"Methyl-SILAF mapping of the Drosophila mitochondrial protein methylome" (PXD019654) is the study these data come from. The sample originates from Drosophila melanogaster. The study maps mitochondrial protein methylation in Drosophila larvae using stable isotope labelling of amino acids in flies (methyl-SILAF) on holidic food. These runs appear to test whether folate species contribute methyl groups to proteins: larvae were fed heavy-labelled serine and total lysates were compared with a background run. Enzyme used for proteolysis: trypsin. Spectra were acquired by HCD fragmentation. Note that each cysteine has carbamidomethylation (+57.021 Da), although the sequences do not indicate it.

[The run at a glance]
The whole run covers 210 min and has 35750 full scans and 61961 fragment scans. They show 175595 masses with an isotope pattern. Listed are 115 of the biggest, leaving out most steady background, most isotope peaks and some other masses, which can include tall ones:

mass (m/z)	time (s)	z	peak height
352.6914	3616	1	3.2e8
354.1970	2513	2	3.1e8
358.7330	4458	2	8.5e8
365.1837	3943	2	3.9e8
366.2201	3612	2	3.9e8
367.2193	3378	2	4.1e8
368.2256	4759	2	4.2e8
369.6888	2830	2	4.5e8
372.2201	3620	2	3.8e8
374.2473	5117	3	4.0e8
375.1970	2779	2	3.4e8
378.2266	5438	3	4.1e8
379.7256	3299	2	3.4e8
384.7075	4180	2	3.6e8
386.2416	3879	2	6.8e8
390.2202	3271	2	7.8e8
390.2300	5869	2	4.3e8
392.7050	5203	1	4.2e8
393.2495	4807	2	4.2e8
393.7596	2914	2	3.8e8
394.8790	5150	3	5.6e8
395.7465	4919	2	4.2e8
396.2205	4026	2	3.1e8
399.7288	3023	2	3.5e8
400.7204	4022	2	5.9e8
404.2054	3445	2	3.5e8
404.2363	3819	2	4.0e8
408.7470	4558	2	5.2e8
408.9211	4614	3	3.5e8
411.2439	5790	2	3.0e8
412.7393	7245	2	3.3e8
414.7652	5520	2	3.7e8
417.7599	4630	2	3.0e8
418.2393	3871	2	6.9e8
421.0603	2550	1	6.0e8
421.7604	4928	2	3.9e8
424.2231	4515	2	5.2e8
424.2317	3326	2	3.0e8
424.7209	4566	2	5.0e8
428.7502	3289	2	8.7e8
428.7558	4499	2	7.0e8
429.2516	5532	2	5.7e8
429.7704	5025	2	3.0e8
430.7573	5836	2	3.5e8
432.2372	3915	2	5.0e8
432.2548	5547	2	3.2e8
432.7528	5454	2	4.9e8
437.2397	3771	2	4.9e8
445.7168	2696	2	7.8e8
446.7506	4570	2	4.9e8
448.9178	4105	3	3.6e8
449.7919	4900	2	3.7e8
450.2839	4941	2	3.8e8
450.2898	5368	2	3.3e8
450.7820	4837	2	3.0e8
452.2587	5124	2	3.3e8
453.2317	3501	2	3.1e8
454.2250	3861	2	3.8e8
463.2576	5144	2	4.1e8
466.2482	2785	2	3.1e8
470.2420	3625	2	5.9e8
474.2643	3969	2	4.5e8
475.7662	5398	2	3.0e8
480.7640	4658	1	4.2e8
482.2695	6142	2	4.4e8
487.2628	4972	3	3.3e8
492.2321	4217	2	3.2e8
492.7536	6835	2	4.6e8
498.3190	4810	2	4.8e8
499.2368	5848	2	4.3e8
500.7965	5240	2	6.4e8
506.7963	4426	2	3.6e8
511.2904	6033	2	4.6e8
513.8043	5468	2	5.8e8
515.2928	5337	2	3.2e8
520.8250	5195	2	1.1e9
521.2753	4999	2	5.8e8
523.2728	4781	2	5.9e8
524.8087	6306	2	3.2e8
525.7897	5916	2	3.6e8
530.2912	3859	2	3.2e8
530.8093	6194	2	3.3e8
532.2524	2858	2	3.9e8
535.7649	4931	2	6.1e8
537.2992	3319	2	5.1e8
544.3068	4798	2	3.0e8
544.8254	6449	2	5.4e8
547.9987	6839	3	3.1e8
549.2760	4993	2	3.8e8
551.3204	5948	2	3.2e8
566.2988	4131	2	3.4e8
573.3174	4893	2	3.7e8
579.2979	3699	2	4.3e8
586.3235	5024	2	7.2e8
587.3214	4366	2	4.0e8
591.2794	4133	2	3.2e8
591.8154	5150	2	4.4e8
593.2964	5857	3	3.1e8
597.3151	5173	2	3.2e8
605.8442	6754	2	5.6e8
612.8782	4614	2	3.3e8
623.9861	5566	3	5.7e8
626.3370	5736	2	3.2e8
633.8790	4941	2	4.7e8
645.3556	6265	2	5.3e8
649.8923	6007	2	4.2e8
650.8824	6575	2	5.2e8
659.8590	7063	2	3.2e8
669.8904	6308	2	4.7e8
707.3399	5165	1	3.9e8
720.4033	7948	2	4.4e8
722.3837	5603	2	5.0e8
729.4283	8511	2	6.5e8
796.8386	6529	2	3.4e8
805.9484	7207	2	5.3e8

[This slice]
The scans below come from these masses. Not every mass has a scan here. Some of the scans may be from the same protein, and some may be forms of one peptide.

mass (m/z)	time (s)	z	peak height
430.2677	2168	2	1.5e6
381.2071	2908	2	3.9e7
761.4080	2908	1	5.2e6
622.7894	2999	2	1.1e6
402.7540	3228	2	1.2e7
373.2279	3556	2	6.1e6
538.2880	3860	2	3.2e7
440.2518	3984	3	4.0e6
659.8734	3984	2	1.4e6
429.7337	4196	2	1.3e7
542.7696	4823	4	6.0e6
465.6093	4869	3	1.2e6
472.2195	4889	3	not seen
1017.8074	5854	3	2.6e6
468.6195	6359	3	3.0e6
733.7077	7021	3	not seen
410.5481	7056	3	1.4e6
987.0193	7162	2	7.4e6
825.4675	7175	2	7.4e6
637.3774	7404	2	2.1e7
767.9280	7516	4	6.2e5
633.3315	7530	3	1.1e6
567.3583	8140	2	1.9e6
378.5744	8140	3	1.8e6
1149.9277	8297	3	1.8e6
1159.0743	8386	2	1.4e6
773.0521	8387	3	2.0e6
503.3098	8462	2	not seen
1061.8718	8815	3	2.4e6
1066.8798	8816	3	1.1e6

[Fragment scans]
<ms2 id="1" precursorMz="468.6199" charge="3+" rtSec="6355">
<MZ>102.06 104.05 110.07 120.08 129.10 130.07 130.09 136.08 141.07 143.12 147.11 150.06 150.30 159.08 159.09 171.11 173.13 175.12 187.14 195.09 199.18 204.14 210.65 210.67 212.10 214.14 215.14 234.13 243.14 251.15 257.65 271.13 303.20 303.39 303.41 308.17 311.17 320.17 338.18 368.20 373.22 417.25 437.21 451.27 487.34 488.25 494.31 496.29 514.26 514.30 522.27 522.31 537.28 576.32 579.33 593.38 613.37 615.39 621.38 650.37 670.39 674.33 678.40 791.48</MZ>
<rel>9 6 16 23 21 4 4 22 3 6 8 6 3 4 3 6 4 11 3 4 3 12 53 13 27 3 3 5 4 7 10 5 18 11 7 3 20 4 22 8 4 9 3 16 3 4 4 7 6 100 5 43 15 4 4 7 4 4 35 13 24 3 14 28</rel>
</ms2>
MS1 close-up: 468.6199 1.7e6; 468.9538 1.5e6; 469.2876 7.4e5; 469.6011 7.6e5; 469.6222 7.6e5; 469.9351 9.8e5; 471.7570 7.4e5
Potential peptides:
- SLHIAVIGVPNVGK	confident
Protein: GTPase Era, mitochondrial (Dmel\CG7488, Q9VG07)
Assignments:
  147.11 y1+
  204.14 y2+
  303.20 y3+
  417.25 y4+
  514.30 y5+
  257.65 y5++
  613.37 y6+
  670.39 y7+
  338.18 b3+
  451.27 b4+
  522.31 b5+
  621.38 b6+
  791.48 b8+
  129.10 y1-H2O+
  130.09 y1-NH3+
  320.17 b3-H2O+
  173.13 a2+
  494.31 a5+
  593.38 a6+
  143.12 internal AV-CO
  171.11 internal AV
  212.10 internal PN
  251.15 internal LH
  311.17 internal VPN
  368.20 internal GVPN
  110.07 imm H

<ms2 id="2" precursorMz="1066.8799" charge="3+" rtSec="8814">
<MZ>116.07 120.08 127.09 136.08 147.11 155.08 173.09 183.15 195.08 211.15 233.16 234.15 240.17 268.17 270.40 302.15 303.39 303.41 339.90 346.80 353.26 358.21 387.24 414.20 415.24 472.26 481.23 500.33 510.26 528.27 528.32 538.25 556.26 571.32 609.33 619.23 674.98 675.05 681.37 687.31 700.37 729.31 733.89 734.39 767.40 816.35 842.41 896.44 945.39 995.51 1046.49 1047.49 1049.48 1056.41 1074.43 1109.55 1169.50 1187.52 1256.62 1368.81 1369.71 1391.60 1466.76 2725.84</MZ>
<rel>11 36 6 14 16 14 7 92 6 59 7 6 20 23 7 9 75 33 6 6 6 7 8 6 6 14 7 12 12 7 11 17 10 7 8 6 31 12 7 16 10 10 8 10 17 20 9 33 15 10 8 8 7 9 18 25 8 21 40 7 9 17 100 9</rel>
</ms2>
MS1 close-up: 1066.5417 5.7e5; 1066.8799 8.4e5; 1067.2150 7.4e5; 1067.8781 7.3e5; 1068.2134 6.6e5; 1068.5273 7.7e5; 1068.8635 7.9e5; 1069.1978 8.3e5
Potential peptides:
- ETDPIMEEEIFGP[Oxidation]ILPIFNVESAYDAIK picked at isotope +2	probable
Protein: Aldehyde dehydrogenase type III, isoform Q (Aldh-III, A0A0C4DHC8)
Assignments:
  147.11 y1+
  609.33 y5+
  767.40 y7+
  896.44 y8+
  995.51 y9+
  1109.55 y10+
  1256.62 y11+
  1369.71 y12+
  1466.76 y13+
  733.89 y13++
  556.26 b5+
  687.31 b6+
  816.35 b7+
  945.39 b8+
  1074.43 b9+
  1187.52 b10+
  1391.60 b12+
  538.25 b5-H2O+
  1056.41 b9-H2O+
  1169.50 b10-H2O+
  528.27 a5+
  183.15 internal PI-CO
  211.15 internal PI
  358.21 internal PIF
  472.26 internal PIFN
  571.32 internal PIFNV
  700.37 internal PIFNVE
  729.31 internal PIMEEE
  120.08 imm F
  136.08 imm Y
  734.39 y13++ M+1

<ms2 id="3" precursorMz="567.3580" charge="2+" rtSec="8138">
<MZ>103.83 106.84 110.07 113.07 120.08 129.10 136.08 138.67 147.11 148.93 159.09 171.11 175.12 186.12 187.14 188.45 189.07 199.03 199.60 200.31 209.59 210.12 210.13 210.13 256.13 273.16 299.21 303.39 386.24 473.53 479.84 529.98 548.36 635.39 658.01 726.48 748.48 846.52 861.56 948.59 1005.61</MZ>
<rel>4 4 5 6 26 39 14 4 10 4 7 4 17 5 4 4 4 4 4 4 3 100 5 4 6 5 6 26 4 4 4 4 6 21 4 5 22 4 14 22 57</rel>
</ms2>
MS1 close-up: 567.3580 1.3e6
Potential peptides:
- KGSLLSFLLR	confident
Protein: Aldehyde dehydrogenase type III, isoform Q (Aldh-III, A0A0C4DHC8)
Assignments:
  175.12 y1+
  548.36 y4+
  635.39 y5+
  748.48 y6+
  861.56 y7+
  948.59 y8+
  1005.61 y9+
  186.12 b2+
  273.16 b3+
  386.24 b4+
  846.52 b8+
  256.13 b3-NH3+
  120.08 imm F

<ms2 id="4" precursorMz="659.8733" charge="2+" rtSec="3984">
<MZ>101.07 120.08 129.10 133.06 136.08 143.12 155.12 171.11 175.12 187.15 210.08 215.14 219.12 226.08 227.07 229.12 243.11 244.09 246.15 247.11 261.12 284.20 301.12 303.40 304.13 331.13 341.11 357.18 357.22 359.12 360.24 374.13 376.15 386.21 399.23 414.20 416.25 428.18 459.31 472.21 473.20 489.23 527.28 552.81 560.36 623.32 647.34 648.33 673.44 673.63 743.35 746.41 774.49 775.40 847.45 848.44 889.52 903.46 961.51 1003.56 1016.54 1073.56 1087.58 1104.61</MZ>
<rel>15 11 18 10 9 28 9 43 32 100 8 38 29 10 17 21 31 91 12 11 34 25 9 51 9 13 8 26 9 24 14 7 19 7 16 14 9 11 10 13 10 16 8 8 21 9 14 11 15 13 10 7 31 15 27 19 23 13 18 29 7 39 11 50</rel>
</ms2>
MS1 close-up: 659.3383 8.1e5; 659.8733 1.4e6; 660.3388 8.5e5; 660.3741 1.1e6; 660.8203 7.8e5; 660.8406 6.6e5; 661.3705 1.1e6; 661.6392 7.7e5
Potential peptides:
- TLTNDTLTVGKR	confident
Protein: GTPase Era, mitochondrial (Dmel\CG7488, Q9VG07)
Assignments:
  175.12 y1+
  360.24 y3+
  459.31 y4+
  560.36 y5+
  673.44 y6+
  774.49 y7+
  889.52 y8+
  1003.56 y9+
  1104.61 y10+
  552.81 y10++
  215.14 b2+
  1016.54 b10+
  1087.58 y10-NH3+
  187.15 a2+
  331.13 internal TND

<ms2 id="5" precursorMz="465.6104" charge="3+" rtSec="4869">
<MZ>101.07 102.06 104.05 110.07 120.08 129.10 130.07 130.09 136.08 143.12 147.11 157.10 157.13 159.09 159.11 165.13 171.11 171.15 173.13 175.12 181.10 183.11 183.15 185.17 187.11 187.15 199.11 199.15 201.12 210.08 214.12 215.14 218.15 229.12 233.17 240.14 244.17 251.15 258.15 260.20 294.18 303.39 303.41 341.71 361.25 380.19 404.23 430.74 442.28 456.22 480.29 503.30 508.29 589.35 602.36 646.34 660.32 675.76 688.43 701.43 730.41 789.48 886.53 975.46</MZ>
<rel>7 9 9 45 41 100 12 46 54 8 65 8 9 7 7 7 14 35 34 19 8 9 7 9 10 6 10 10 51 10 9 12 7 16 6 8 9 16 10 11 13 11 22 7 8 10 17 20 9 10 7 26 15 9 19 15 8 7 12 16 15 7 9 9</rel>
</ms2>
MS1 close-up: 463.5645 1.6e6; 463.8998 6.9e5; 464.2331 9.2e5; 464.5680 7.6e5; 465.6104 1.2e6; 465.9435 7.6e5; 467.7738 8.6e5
Potential peptides:
- KELHPTVLDTLK picked at isotope +1	confident
Protein: GTPase Era, mitochondrial (Dmel\CG7488, Q9VG07)
Assignments:
  147.11 y1+
  260.20 y2+
  361.25 y3+
  589.35 y5+
  688.43 y6+
  886.53 y8+
  258.15 b2+
  508.29 b4+
  129.10 y1-H2O+
  130.09 y1-NH3+
  503.30 y9-H2O++
  240.14 b2-H2O+
  480.29 a4+
  380.19 internal ELH
  102.06 imm E
  110.07 imm H

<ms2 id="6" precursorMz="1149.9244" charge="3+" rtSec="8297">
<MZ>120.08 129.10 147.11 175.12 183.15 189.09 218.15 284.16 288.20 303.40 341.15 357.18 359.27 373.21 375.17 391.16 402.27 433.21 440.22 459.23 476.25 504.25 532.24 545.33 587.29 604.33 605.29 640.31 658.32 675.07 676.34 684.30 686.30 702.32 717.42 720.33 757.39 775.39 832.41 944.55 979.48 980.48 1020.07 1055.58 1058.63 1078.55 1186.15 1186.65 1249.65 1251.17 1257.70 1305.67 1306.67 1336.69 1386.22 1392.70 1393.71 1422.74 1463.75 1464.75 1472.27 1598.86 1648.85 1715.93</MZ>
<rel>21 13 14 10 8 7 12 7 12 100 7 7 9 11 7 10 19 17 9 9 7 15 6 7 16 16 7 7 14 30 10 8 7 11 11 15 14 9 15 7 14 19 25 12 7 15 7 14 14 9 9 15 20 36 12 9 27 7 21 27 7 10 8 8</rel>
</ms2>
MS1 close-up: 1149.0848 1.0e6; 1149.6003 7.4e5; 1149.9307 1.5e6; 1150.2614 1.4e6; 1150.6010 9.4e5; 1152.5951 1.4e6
Potential peptides:
- FGLDATAVGDEGGFAPNIQSNKEALNLISDAIAK picked at isotope +1	probable
Protein: Enolase (Eno, P15007)
Assignments:
  147.11 y1+
  218.15 y2+
  402.27 y4+
  604.33 y6+
  717.42 y7+
  944.55 y9+
  1257.70 y12+
  1020.07 y19++
  1055.58 y20++
  1186.15 y23++
  1336.69 y26++
  1386.22 y27++
  1472.27 y29++
  433.21 b4+
  504.25 b5+
  605.29 b6+
  676.34 b7+
  775.39 b8+
  129.10 y1-H2O+
  1463.75 y29-NH3++
  587.29 b6-H2O+
  658.32 b7-H2O+
  757.39 b8-H2O+
  476.25 a5+
  357.18 internal GLDA
  391.16 internal EGGF
  459.23 internal SNKE
  120.08 imm F
  1186.65 y23++ M+1

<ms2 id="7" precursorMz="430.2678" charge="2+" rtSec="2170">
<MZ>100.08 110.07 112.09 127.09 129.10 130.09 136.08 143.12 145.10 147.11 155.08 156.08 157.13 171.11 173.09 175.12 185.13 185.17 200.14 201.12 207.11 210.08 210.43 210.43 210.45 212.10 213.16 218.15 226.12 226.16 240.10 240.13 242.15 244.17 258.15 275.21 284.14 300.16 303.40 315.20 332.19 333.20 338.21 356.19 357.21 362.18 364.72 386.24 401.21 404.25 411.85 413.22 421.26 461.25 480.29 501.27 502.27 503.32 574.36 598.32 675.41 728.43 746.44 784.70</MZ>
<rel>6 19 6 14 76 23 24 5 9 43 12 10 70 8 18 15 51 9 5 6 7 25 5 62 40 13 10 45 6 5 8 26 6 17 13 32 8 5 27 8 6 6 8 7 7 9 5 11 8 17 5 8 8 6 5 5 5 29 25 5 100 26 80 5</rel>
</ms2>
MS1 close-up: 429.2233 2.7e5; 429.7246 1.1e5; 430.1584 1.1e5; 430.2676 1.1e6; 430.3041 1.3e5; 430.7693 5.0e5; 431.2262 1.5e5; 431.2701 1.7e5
Potential peptides:
- IATAVEKK	confident
Protein: Enolase (Eno, P15007)
Assignments:
  147.11 y1+
  275.21 y2+
  404.25 y3+
  503.32 y4+
  574.36 y5+
  675.41 y6+
  338.21 y6++
  746.44 y7+
  185.13 b2+
  357.21 b4+
  129.10 y1-H2O+
  130.09 y1-NH3+
  386.24 y3-H2O+
  728.43 y7-H2O+
  364.72 y7-H2O++
  157.13 a2+
  421.26 precursor-H2O++
  143.12 internal AV-CO
  145.10 internal AT-CO
  155.08 internal AT-H2O
  171.11 internal AV
  173.09 internal AT
  240.13 internal EK-H2O
  258.15 internal EK
  300.16 internal AVE
  401.21 internal TAVE

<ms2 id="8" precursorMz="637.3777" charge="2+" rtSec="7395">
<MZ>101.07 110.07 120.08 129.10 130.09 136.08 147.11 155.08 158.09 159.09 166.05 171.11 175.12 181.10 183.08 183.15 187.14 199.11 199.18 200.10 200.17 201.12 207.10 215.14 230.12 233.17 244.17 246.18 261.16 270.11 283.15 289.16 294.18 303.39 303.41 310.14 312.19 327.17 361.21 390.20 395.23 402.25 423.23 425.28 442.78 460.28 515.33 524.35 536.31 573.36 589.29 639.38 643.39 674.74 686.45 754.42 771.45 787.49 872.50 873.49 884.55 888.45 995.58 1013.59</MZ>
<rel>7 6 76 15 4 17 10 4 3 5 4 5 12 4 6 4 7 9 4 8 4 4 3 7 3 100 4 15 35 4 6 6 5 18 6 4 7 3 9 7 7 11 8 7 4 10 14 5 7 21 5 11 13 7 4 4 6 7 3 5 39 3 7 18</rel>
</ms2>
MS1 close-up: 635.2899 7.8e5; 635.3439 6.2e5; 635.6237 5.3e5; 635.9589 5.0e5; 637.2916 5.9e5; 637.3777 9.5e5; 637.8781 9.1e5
Potential peptides:
- FIEPTILVDVK	confident
Protein: Aldehyde dehydrogenase type III, isoform Q (Aldh-III, A0A0C4DHC8)
Assignments:
  147.11 y1+
  246.18 y2+
  361.21 y3+
  460.28 y4+
  573.36 y5+
  686.45 y6+
  787.49 y7+
  884.55 y8+
  442.78 y8++
  1013.59 y9+
  261.16 b2+
  390.20 b3+
  129.10 y1-H2O+
  130.09 y1-NH3+
  995.58 y9-H2O+
  233.17 a2+
  171.11 internal PT-CO
  181.10 internal PT-H2O
  187.14 internal TI-CO
  199.11 internal PT
  215.14 internal TI
  294.18 internal PTI-H2O
  312.19 internal PTI
  425.28 internal PTIL
  524.35 internal PTILV
  639.38 internal PTILVD
  120.08 imm F

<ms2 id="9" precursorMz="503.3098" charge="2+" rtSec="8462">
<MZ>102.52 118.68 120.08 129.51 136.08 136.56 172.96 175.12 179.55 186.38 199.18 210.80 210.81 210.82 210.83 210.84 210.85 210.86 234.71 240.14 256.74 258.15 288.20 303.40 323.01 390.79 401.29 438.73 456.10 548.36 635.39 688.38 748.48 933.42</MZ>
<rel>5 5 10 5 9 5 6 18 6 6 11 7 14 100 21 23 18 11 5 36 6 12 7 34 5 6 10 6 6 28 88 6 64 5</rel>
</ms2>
Relative to scan 3, this peptide measures about 128.10 Da lighter. Shared peaks include scan 3's y1+, y4+, y5+ and y6+. Shifted by that mass: that scan's b4+ to 258.15 (b3+ here).
Potential peptides:
- GSLLSFLLR	probable
Protein: Aldehyde dehydrogenase type III, isoform Q (Aldh-III, A0A0C4DHC8)
Assignments:
  175.12 y1+
  288.20 y2+
  401.29 y3+
  548.36 y4+
  635.39 y5+
  748.48 y6+
  258.15 b3+
  240.14 b3-H2O+
  120.08 imm F

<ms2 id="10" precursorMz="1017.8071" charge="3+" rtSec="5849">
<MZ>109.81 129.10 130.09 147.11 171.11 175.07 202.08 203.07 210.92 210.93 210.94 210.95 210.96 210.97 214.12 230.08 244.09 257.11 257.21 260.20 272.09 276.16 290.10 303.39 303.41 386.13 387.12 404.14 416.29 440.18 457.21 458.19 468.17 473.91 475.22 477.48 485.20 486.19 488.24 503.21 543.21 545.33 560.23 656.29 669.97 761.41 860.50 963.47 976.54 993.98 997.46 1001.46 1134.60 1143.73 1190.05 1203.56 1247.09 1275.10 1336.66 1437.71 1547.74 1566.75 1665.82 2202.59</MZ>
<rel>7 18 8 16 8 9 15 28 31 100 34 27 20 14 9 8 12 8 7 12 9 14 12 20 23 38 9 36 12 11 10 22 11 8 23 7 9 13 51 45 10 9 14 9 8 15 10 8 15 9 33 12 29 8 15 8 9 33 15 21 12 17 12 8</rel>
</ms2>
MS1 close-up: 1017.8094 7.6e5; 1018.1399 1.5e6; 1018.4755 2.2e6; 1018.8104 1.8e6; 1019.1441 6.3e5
Potential peptides:
- SDSNVGIDNYSYAVETSDGTSKSEEGVLK	confident
Protein: RE62456p (Cpr65Ax2, Q8SYH3)
Assignments:
  147.11 y1+
  260.20 y2+
  416.29 y4+
  545.33 y5+
  761.41 y7+
  976.54 y9+
  1134.60 y11+
  1336.66 y13+
  1437.71 y14+
  1566.75 y15+
  1665.82 y16+
  993.98 y19++
  1190.05 y22++
  1275.10 y24++
  203.07 b2+
  290.10 b3+
  404.14 b4+
  503.21 b5+
  560.23 b6+
  129.10 y1-H2O+
  130.09 y1-NH3+
  272.09 b3-H2O+
  386.13 b4-H2O+
  387.12 b4-NH3+
  485.20 b5-H2O+
  486.19 b5-NH3+
  543.21 b6-NH3+
  656.29 b7-NH3+
  175.07 a2+
  475.22 a5+
  171.11 internal GI
  202.08 internal SN
  214.12 internal NV
  230.08 internal DN

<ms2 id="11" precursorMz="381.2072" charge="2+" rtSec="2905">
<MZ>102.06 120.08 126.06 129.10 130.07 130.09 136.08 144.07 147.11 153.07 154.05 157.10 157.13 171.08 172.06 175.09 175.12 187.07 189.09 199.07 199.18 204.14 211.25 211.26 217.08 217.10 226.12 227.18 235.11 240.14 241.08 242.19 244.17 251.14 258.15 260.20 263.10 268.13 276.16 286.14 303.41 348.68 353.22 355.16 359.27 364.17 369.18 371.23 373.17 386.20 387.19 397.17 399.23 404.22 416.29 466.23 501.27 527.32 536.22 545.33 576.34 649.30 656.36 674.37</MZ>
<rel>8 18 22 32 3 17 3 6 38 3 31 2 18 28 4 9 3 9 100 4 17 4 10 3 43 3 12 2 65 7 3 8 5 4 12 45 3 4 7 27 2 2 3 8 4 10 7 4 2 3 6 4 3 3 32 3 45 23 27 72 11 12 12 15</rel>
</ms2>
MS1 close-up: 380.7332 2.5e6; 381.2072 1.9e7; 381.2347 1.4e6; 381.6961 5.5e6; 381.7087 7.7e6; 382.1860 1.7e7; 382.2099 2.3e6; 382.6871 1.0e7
Compared with scan 10, the neutral mass is about 2290.00 Da lighter. Shared peaks include scan 10's y1+, y2+, y4+ and y5+.
Potential peptides:
- SEEGVLK	confident
Protein: RE62456p (Cpr65Ax2, Q8SYH3)
Assignments:
  147.11 y1+
  260.20 y2+
  359.27 y3+
  416.29 y4+
  545.33 y5+
  674.37 y6+
  217.08 b2+
  129.10 y1-H2O+
  130.09 y1-NH3+
  242.19 y2-H2O+
  527.32 y5-H2O+
  656.36 y6-H2O+
  199.07 b2-H2O+
  189.09 a2+
  157.10 internal GV
  187.07 internal EG
  268.13 internal EGV-H2O
  286.14 internal EGV
  399.23 internal EGVL
  102.06 imm E

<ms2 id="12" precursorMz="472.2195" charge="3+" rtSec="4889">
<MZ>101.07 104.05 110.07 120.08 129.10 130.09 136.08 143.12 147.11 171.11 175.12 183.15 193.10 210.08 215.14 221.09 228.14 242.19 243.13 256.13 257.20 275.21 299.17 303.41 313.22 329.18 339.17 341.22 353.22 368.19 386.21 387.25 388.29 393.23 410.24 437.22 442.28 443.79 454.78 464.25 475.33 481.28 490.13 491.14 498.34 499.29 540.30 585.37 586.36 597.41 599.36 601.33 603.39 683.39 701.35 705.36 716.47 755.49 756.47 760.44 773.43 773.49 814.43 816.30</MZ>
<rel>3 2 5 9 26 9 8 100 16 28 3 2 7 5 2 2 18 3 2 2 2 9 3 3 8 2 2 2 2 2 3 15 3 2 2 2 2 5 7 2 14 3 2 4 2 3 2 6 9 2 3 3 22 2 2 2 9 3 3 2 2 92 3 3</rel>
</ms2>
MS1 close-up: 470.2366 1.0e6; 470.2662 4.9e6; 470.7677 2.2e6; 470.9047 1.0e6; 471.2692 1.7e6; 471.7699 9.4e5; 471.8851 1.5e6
Potential peptides: no peptide assigned

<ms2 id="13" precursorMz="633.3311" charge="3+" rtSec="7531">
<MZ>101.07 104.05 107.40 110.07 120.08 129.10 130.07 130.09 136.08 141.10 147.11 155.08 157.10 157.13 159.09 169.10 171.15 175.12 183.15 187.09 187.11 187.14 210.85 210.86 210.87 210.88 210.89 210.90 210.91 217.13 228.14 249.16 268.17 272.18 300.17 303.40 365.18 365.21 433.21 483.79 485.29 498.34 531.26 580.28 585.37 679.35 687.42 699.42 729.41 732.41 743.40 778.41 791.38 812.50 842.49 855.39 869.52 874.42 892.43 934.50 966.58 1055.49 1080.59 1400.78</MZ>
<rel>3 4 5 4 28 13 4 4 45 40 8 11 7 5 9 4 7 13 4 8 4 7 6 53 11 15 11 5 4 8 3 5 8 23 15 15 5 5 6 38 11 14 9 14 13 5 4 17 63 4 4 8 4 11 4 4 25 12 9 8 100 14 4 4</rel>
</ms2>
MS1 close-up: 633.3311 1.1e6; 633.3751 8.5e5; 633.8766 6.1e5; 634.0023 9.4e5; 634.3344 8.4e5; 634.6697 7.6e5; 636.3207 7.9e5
Potential peptides:
- KGDMVPYTYLPFGVGPR picked at isotope +1	confident
Protein: Cytochrome P450 9b2 (Cyp9b2, Q9V4I1)
Assignments:
  175.12 y1+
  485.29 y5+
  729.41 y7+
  365.21 y7++
  842.49 y8+
  531.26 b5+
  791.38 b7+
  892.43 b8+
  1055.49 b9+
  169.10 b2-NH3+
  874.42 b8-H2O+
  104.05 imm M
  120.08 imm F
  136.08 imm Y

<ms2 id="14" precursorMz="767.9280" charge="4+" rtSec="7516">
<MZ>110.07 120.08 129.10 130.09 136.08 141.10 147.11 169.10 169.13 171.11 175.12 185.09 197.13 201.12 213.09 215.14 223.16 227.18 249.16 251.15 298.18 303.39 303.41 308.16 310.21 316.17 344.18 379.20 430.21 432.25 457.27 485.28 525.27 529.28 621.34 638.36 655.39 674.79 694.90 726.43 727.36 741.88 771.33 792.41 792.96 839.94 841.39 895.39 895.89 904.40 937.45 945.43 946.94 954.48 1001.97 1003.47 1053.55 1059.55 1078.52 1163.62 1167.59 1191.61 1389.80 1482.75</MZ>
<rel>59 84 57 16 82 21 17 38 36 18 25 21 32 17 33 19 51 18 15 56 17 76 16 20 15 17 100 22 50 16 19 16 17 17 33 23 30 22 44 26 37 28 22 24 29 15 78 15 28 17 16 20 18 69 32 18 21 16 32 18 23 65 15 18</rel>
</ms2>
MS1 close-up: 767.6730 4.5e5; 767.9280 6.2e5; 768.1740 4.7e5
Potential peptides:
- HIADLAGNKEIILPVPAFNVINGGSHAGNK picked at isotope +2	probable
Protein: Enolase (Eno, P15007)
Assignments:
  147.11 y1+
  727.36 y8+
  841.39 y9+
  954.48 y10+
  1053.55 y11+
  1167.59 y12+
  1482.75 y15+
  741.88 y15++
  839.94 y17++
  251.15 b2+
  621.34 b6+
  792.41 b8+
  525.27 b10++
  638.36 b12++
  694.90 b13++
  792.96 b15++
  129.10 y1-H2O+
  130.09 y1-NH3+
  937.45 y10-NH3+
  223.16 a2+
  310.21 internal LPV
  316.17 internal PAF
  430.21 internal PAFN
  529.28 internal PAFNV
  110.07 imm H
  120.08 imm F

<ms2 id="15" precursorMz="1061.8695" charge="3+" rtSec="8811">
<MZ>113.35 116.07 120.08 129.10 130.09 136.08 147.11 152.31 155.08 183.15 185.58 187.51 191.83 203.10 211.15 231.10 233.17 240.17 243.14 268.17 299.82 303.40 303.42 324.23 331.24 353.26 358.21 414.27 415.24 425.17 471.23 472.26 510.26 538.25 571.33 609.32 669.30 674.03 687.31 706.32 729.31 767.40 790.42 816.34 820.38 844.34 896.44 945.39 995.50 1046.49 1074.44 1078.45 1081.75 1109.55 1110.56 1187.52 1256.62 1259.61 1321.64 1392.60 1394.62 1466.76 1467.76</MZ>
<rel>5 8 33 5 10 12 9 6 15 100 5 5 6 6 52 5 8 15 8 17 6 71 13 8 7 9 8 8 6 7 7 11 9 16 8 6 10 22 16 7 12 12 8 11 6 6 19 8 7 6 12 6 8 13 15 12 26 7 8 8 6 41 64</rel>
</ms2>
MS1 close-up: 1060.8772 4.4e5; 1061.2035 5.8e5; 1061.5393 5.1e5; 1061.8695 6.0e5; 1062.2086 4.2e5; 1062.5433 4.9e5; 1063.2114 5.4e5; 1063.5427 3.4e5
Potential peptides:
- ETDPIMEEEIFGPILPIFNVESAYDAIK picked at isotope +3	confident
Protein: Aldehyde dehydrogenase type III, isoform Q (Aldh-III, A0A0C4DHC8)
Assignments:
  147.11 y1+
  331.24 y3+
  609.32 y5+
  767.40 y7+
  896.44 y8+
  995.50 y9+
  1109.55 y10+
  1256.62 y11+
  1466.76 y13+
  790.42 y14++
  231.10 b2+
  687.31 b6+
  816.34 b7+
  945.39 b8+
  1074.44 b9+
  1187.52 b10+
  129.10 y1-H2O+
  130.09 y1-NH3+
  425.17 b4-H2O+
  538.25 b5-H2O+
  669.30 b6-H2O+
  203.10 a2+
  268.17 internal GPI
  324.23 internal PIL
  358.21 internal PIF
  415.24 internal IFGP
  471.23 internal PIME
  472.26 internal PIFN
  571.33 internal PIFNV
  729.31 internal PIMEEE
  120.08 imm F
  136.08 imm Y
  1110.56 y10+ M+1
  1467.76 y13+ M+1

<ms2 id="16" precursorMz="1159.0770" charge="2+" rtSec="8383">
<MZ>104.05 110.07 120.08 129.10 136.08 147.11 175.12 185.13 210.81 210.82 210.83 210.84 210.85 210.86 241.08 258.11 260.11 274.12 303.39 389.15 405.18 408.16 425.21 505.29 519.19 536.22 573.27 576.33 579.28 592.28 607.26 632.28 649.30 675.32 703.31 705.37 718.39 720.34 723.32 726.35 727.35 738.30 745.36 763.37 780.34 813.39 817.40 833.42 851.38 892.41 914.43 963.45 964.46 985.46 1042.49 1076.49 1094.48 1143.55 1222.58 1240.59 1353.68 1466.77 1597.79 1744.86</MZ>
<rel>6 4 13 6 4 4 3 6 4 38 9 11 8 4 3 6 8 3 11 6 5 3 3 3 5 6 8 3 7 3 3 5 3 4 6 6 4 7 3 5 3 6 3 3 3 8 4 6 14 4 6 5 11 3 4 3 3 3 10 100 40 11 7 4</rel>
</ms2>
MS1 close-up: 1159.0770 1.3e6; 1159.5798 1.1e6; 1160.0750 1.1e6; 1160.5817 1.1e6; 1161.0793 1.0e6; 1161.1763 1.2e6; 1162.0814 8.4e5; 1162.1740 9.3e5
Potential peptides:
- LAMQEFMILPTGATSFTEAMK	confident
Protein: Enolase (Eno, P15007)
Assignments:
  147.11 y1+
  579.28 y5+
  726.35 y6+
  813.39 y7+
  914.43 y8+
  985.46 y9+
  1042.49 y10+
  1143.55 y11+
  1240.59 y12+
  1353.68 y13+
  1466.77 y14+
  1597.79 y15+
  1744.86 y16+
  185.13 b2+
  573.27 b5+
  720.34 b6+
  851.38 b7+
  964.46 b8+
  129.10 y1-H2O+
  1222.58 y12-H2O+
  703.31 b6-NH3+
  258.11 internal QE
  260.11 internal MQ
  389.15 internal MQE
  405.18 internal QEF
  408.16 internal EFM
  505.29 internal FMIL
  536.22 internal MQEF
  104.05 imm M
  120.08 imm F

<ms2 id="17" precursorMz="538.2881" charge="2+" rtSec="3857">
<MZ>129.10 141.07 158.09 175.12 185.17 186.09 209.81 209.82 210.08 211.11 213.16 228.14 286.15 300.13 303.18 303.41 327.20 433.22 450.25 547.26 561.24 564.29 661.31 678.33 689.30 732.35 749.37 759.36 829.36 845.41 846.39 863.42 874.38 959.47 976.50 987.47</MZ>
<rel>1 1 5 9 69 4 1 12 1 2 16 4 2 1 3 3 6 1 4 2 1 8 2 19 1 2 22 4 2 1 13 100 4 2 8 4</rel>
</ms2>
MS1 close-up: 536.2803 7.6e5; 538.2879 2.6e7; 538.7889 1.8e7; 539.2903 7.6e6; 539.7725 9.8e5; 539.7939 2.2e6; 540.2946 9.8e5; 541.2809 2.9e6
Potential peptides:
- VINANNFQR	confident
Protein: Aldehyde dehydrogenase type III, isoform Q (Aldh-III, A0A0C4DHC8)
Assignments:
  175.12 y1+
  303.18 y2+
  450.25 y3+
  564.29 y4+
  678.33 y5+
  749.37 y6+
  863.42 y7+
  976.50 y8+
  213.16 b2+
  327.20 b3+
  158.09 y1-NH3+
  286.15 y2-NH3+
  433.22 y3-NH3+
  547.26 y4-NH3+
  661.31 y5-NH3+
  732.35 y6-NH3+
  846.39 y7-NH3+
  959.47 y8-NH3+
  185.17 a2+
  186.09 internal NA
  228.14 internal IN
  300.13 internal NAN

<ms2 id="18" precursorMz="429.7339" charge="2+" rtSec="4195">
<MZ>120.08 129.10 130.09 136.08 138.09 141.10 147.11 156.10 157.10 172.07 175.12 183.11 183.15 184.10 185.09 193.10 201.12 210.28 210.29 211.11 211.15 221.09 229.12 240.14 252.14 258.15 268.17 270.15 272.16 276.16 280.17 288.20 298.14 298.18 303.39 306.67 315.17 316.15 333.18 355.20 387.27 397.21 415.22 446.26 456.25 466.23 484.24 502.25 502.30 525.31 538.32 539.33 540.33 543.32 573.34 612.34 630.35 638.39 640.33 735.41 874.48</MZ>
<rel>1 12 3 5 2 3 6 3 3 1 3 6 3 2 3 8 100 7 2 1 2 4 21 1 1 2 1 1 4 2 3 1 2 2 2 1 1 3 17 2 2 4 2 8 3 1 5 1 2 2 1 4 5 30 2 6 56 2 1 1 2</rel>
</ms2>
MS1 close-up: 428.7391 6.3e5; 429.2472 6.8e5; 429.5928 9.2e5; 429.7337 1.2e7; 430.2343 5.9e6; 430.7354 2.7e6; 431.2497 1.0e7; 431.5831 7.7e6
Potential peptides:
- DLSPLGEK	confident
Protein: Aldehyde dehydrogenase type III, isoform Q (Aldh-III, A0A0C4DHC8)
Assignments:
  147.11 y1+
  276.16 y2+
  333.18 y3+
  446.26 y4+
  543.32 y5+
  272.16 y5++
  630.35 y6+
  229.12 b2+
  316.15 b3+
  129.10 y1-H2O+
  130.09 y1-NH3+
  258.15 y2-H2O+
  315.17 y3-H2O+
  525.31 y5-H2O+
  612.34 y6-H2O+
  306.67 y6-H2O++
  211.11 b2-H2O+
  298.14 b3-H2O+
  201.12 a2+
  157.10 internal SP-CO
  183.15 internal PL-CO
  185.09 internal SP
  211.15 internal PL
  268.17 internal PLG
  280.17 internal LSP-H2O
  298.18 internal LSP
  355.20 internal SPLG
  397.21 internal PLGE

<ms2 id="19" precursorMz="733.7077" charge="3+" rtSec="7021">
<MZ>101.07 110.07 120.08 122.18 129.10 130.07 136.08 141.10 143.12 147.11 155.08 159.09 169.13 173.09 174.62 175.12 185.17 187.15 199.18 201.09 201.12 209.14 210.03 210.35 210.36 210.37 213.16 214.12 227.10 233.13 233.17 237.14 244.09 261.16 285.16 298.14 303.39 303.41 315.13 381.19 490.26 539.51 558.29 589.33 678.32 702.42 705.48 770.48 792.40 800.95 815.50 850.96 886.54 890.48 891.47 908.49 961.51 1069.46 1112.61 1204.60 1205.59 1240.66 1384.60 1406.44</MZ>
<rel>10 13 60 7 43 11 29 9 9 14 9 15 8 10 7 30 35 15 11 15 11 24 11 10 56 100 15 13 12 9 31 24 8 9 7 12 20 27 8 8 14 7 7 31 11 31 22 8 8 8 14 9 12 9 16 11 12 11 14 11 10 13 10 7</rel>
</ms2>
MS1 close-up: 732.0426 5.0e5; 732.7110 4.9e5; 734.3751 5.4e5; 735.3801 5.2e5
Potential peptides:
- YPADIHTDSSPEALIVESVR	probable
Protein: GTPase Era, mitochondrial (Dmel\CG7488, Q9VG07)
Assignments:
  175.12 y1+
  490.26 y4+
  589.33 y5+
  702.42 y6+
  815.50 y7+
  886.54 y8+
  1384.60 b13+
  1069.46 b10-H2O+
  233.13 a2+
  110.07 imm H
  136.08 imm Y

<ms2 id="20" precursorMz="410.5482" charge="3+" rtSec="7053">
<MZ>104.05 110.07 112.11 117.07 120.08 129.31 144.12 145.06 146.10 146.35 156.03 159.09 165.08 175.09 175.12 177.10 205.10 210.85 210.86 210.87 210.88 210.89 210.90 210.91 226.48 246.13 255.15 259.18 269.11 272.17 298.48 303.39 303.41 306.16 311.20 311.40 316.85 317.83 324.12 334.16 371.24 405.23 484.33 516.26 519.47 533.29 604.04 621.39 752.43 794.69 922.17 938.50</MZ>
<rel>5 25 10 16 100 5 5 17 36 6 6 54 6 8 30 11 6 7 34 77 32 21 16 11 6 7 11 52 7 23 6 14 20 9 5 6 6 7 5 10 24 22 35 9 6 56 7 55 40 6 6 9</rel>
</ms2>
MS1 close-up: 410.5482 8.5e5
Potential peptides:
- SGFWMHLVPR	confident
Protein: Cytochrome P450 9b2 (Cyp9b2, Q9V4I1)
Assignments:
  175.12 y1+
  272.17 y2+
  371.24 y3+
  484.33 y4+
  621.39 y5+
  311.20 y5++
  752.43 y6+
  938.50 y7+
  145.06 b2+
  255.15 y2-NH3+
  117.07 a2+
  177.10 internal GF-CO
  205.10 internal GF
  269.11 internal MH
  306.16 internal FW-CO
  334.16 internal FW
  104.05 imm M
  110.07 imm H
  120.08 imm F
  159.09 imm W

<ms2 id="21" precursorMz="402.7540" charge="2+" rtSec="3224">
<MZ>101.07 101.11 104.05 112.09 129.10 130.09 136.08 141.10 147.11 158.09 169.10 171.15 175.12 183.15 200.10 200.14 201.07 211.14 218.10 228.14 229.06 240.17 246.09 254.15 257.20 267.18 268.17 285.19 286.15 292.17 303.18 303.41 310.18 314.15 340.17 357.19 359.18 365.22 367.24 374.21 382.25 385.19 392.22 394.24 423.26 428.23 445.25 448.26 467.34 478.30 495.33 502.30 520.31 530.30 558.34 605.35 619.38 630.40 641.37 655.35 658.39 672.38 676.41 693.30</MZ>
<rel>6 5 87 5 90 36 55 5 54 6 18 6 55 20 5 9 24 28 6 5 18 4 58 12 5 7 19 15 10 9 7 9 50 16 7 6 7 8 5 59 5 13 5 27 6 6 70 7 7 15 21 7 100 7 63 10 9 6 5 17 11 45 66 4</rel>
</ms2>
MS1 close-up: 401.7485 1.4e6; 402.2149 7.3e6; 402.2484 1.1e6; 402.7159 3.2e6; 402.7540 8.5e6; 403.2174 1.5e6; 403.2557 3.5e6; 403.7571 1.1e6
Potential peptides:
- KGVPLYK	confident
Protein: Enolase (Eno, P15007)
Assignments:
  147.11 y1+
  310.18 y2+
  423.26 y3+
  520.31 y4+
  619.38 y5+
  676.41 y6+
  285.19 b3+
  382.25 b4+
  495.33 b5+
  658.39 b6+
  129.10 y1-H2O+
  130.09 y1-NH3+
  292.17 y2-H2O+
  502.30 y4-H2O+
  169.10 b2-NH3+
  267.18 b3-H2O+
  268.17 b3-NH3+
  365.22 b4-NH3+
  478.30 b5-NH3+
  641.37 b6-NH3+
  101.11 a1+
  257.20 a3+
  467.34 a5+
  630.40 a6+
  394.24 precursor-NH3++
  254.15 internal GVP
  367.24 internal GVPL
  136.08 imm Y

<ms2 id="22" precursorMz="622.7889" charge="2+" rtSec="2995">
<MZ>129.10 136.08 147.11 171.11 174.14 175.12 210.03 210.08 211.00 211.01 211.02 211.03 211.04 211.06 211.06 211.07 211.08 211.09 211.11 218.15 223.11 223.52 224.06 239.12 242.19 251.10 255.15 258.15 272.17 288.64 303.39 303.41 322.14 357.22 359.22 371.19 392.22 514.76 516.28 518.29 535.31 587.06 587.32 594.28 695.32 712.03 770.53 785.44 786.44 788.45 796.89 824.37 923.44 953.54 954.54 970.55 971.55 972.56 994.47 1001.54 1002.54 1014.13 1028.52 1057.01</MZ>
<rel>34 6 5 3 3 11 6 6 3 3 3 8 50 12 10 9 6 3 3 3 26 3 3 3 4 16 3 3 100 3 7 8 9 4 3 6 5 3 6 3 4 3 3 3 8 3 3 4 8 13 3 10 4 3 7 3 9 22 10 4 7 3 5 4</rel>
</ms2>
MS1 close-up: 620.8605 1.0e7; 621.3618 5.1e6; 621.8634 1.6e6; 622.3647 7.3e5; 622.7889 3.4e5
Potential peptides:
- SYAVETSDGTSK	confident
Protein: RE62456p (Cpr65Ax2, Q8SYH3)
Assignments:
  147.11 y1+
  392.22 y4+
  594.28 y6+
  695.32 y7+
  824.37 y8+
  923.44 y9+
  994.47 y10+
  251.10 b2+
  322.14 b3+
  129.10 y1-H2O+
  288.64 y6-H2O++
  223.11 a2+
  136.08 imm Y

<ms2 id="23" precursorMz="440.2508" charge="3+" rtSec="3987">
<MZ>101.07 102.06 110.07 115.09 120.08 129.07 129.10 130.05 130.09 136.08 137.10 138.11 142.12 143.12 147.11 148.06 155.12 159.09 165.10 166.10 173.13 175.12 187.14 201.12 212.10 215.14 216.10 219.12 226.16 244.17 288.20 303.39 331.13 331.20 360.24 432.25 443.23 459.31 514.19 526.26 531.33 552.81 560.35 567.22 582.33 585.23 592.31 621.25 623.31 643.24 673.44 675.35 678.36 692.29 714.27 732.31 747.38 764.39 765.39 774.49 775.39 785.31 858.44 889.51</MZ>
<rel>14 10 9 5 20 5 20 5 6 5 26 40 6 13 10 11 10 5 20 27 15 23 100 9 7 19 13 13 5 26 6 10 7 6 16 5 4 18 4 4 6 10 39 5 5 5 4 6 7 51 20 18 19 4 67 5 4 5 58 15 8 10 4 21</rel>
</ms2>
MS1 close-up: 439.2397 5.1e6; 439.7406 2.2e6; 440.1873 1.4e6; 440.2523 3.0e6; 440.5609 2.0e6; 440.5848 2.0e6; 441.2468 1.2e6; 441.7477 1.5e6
Same neutral mass as scan 4, at another charge and at about the same time. The peaks in common include scan 4's y1+, y3+, y4+, y5+, y6+, y7+, y8+ and y10++.
Potential peptides:
- TLTNDTLTVGKR	confident
Protein: GTPase Era, mitochondrial (Dmel\CG7488, Q9VG07)
Assignments:
  175.12 y1+
  360.24 y3+
  459.31 y4+
  560.35 y5+
  673.44 y6+
  774.49 y7+
  889.51 y8+
  552.81 y10++
  215.14 b2+
  187.14 a2+
  331.13 internal TND

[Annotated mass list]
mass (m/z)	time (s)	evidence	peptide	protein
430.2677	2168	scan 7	IATAVEKK	Eno
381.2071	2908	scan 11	SEEGVLK	Cpr65Ax2
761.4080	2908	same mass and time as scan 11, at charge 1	SEEGVLK	Cpr65Ax2
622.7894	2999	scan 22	SYAVETSDGTSK	Cpr65Ax2
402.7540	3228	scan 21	KGVPLYK	Eno
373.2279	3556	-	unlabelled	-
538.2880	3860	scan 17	VINANNFQR	Aldh-III
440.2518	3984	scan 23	TLTNDTLTVGKR	GTPase Era, mitochondrial (Q9VG07)
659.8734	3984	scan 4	TLTNDTLTVGKR	GTPase Era, mitochondrial (Q9VG07)
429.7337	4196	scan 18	DLSPLGEK	Aldh-III
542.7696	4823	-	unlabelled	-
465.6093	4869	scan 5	KELHPTVLDTLK picked at isotope +1	GTPase Era, mitochondrial (Q9VG07)
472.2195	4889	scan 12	unlabelled	-
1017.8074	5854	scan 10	SDSNVGIDNYSYAVETSDGTSKSEEGVLK	Cpr65Ax2
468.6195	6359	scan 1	SLHIAVIGVPNVGK	GTPase Era, mitochondrial (Q9VG07)
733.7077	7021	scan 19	YPADIHTDSSPEALIVESVR	GTPase Era, mitochondrial (Q9VG07)
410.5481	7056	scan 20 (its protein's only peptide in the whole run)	SGFWMHLVPR	Cyp9b2 (rests on one peptide)
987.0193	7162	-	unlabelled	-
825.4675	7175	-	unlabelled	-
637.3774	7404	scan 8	FIEPTILVDVK	Aldh-III
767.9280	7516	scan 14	HIADLAGNKEIILPVPAFNVINGGSHAGNK picked at isotope +2	Eno
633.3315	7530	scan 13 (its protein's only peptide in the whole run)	KGDMVPYTYLPFGVGPR picked at isotope +1	Cyp9b2 (rests on one peptide)
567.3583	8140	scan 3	KGSLLSFLLR	Aldh-III
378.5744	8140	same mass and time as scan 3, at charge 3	KGSLLSFLLR	Aldh-III
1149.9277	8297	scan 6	FGLDATAVGDEGGFAPNIQSNKEALNLISDAIAK picked at isotope +1	Eno
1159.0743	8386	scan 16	LAMQEFMILPTGATSFTEAMK	Eno
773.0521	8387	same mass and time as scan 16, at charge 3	LAMQEFMILPTGATSFTEAMK	Eno
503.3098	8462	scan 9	GSLLSFLLR	Aldh-III
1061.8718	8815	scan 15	ETDPIMEEEIFGPILPIFNVESAYDAIK picked at isotope +3	Aldh-III
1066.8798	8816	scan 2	ETDPIMEEEIFGP[Oxidation]ILPIFNVESAYDAIK picked at isotope +2	Aldh-III

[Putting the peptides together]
- Scans 1, 4, 5, 19 and 23: 4 peptides of GTPase Era, mitochondrial (Dmel\CG7488, Q9VG07). These scans cover residues 59-72, 159-170, 199-210 and 266-285 of its 373 residues.
- Scans 2, 3, 8, 9, 15, 17 and 18: 6 peptides of Aldehyde dehydrogenase type III, isoform Q (Aldh-III, A0A0C4DHC8). These scans cover residues 351-359, 381-419, 498-505 and 518-527 of its 564 residues.
- Scans 6, 7, 14, 16 and 21: 5 peptides of Enolase (Eno, P15007). These scans cover residues 193-250, 267-300 and 396-403 of its 500 residues.
- Scans 10, 11 and 22: 3 peptides of RE62456p (Cpr65Ax2, Q8SYH3). These scans cover residues 25-53 of its 102 residues.
- Scans 13 and 20: 2 peptides of Cytochrome P450 9b2 (Cyp9b2, Q9V4I1). These scans cover residues 431-447 and 495-504 of its 505 residues.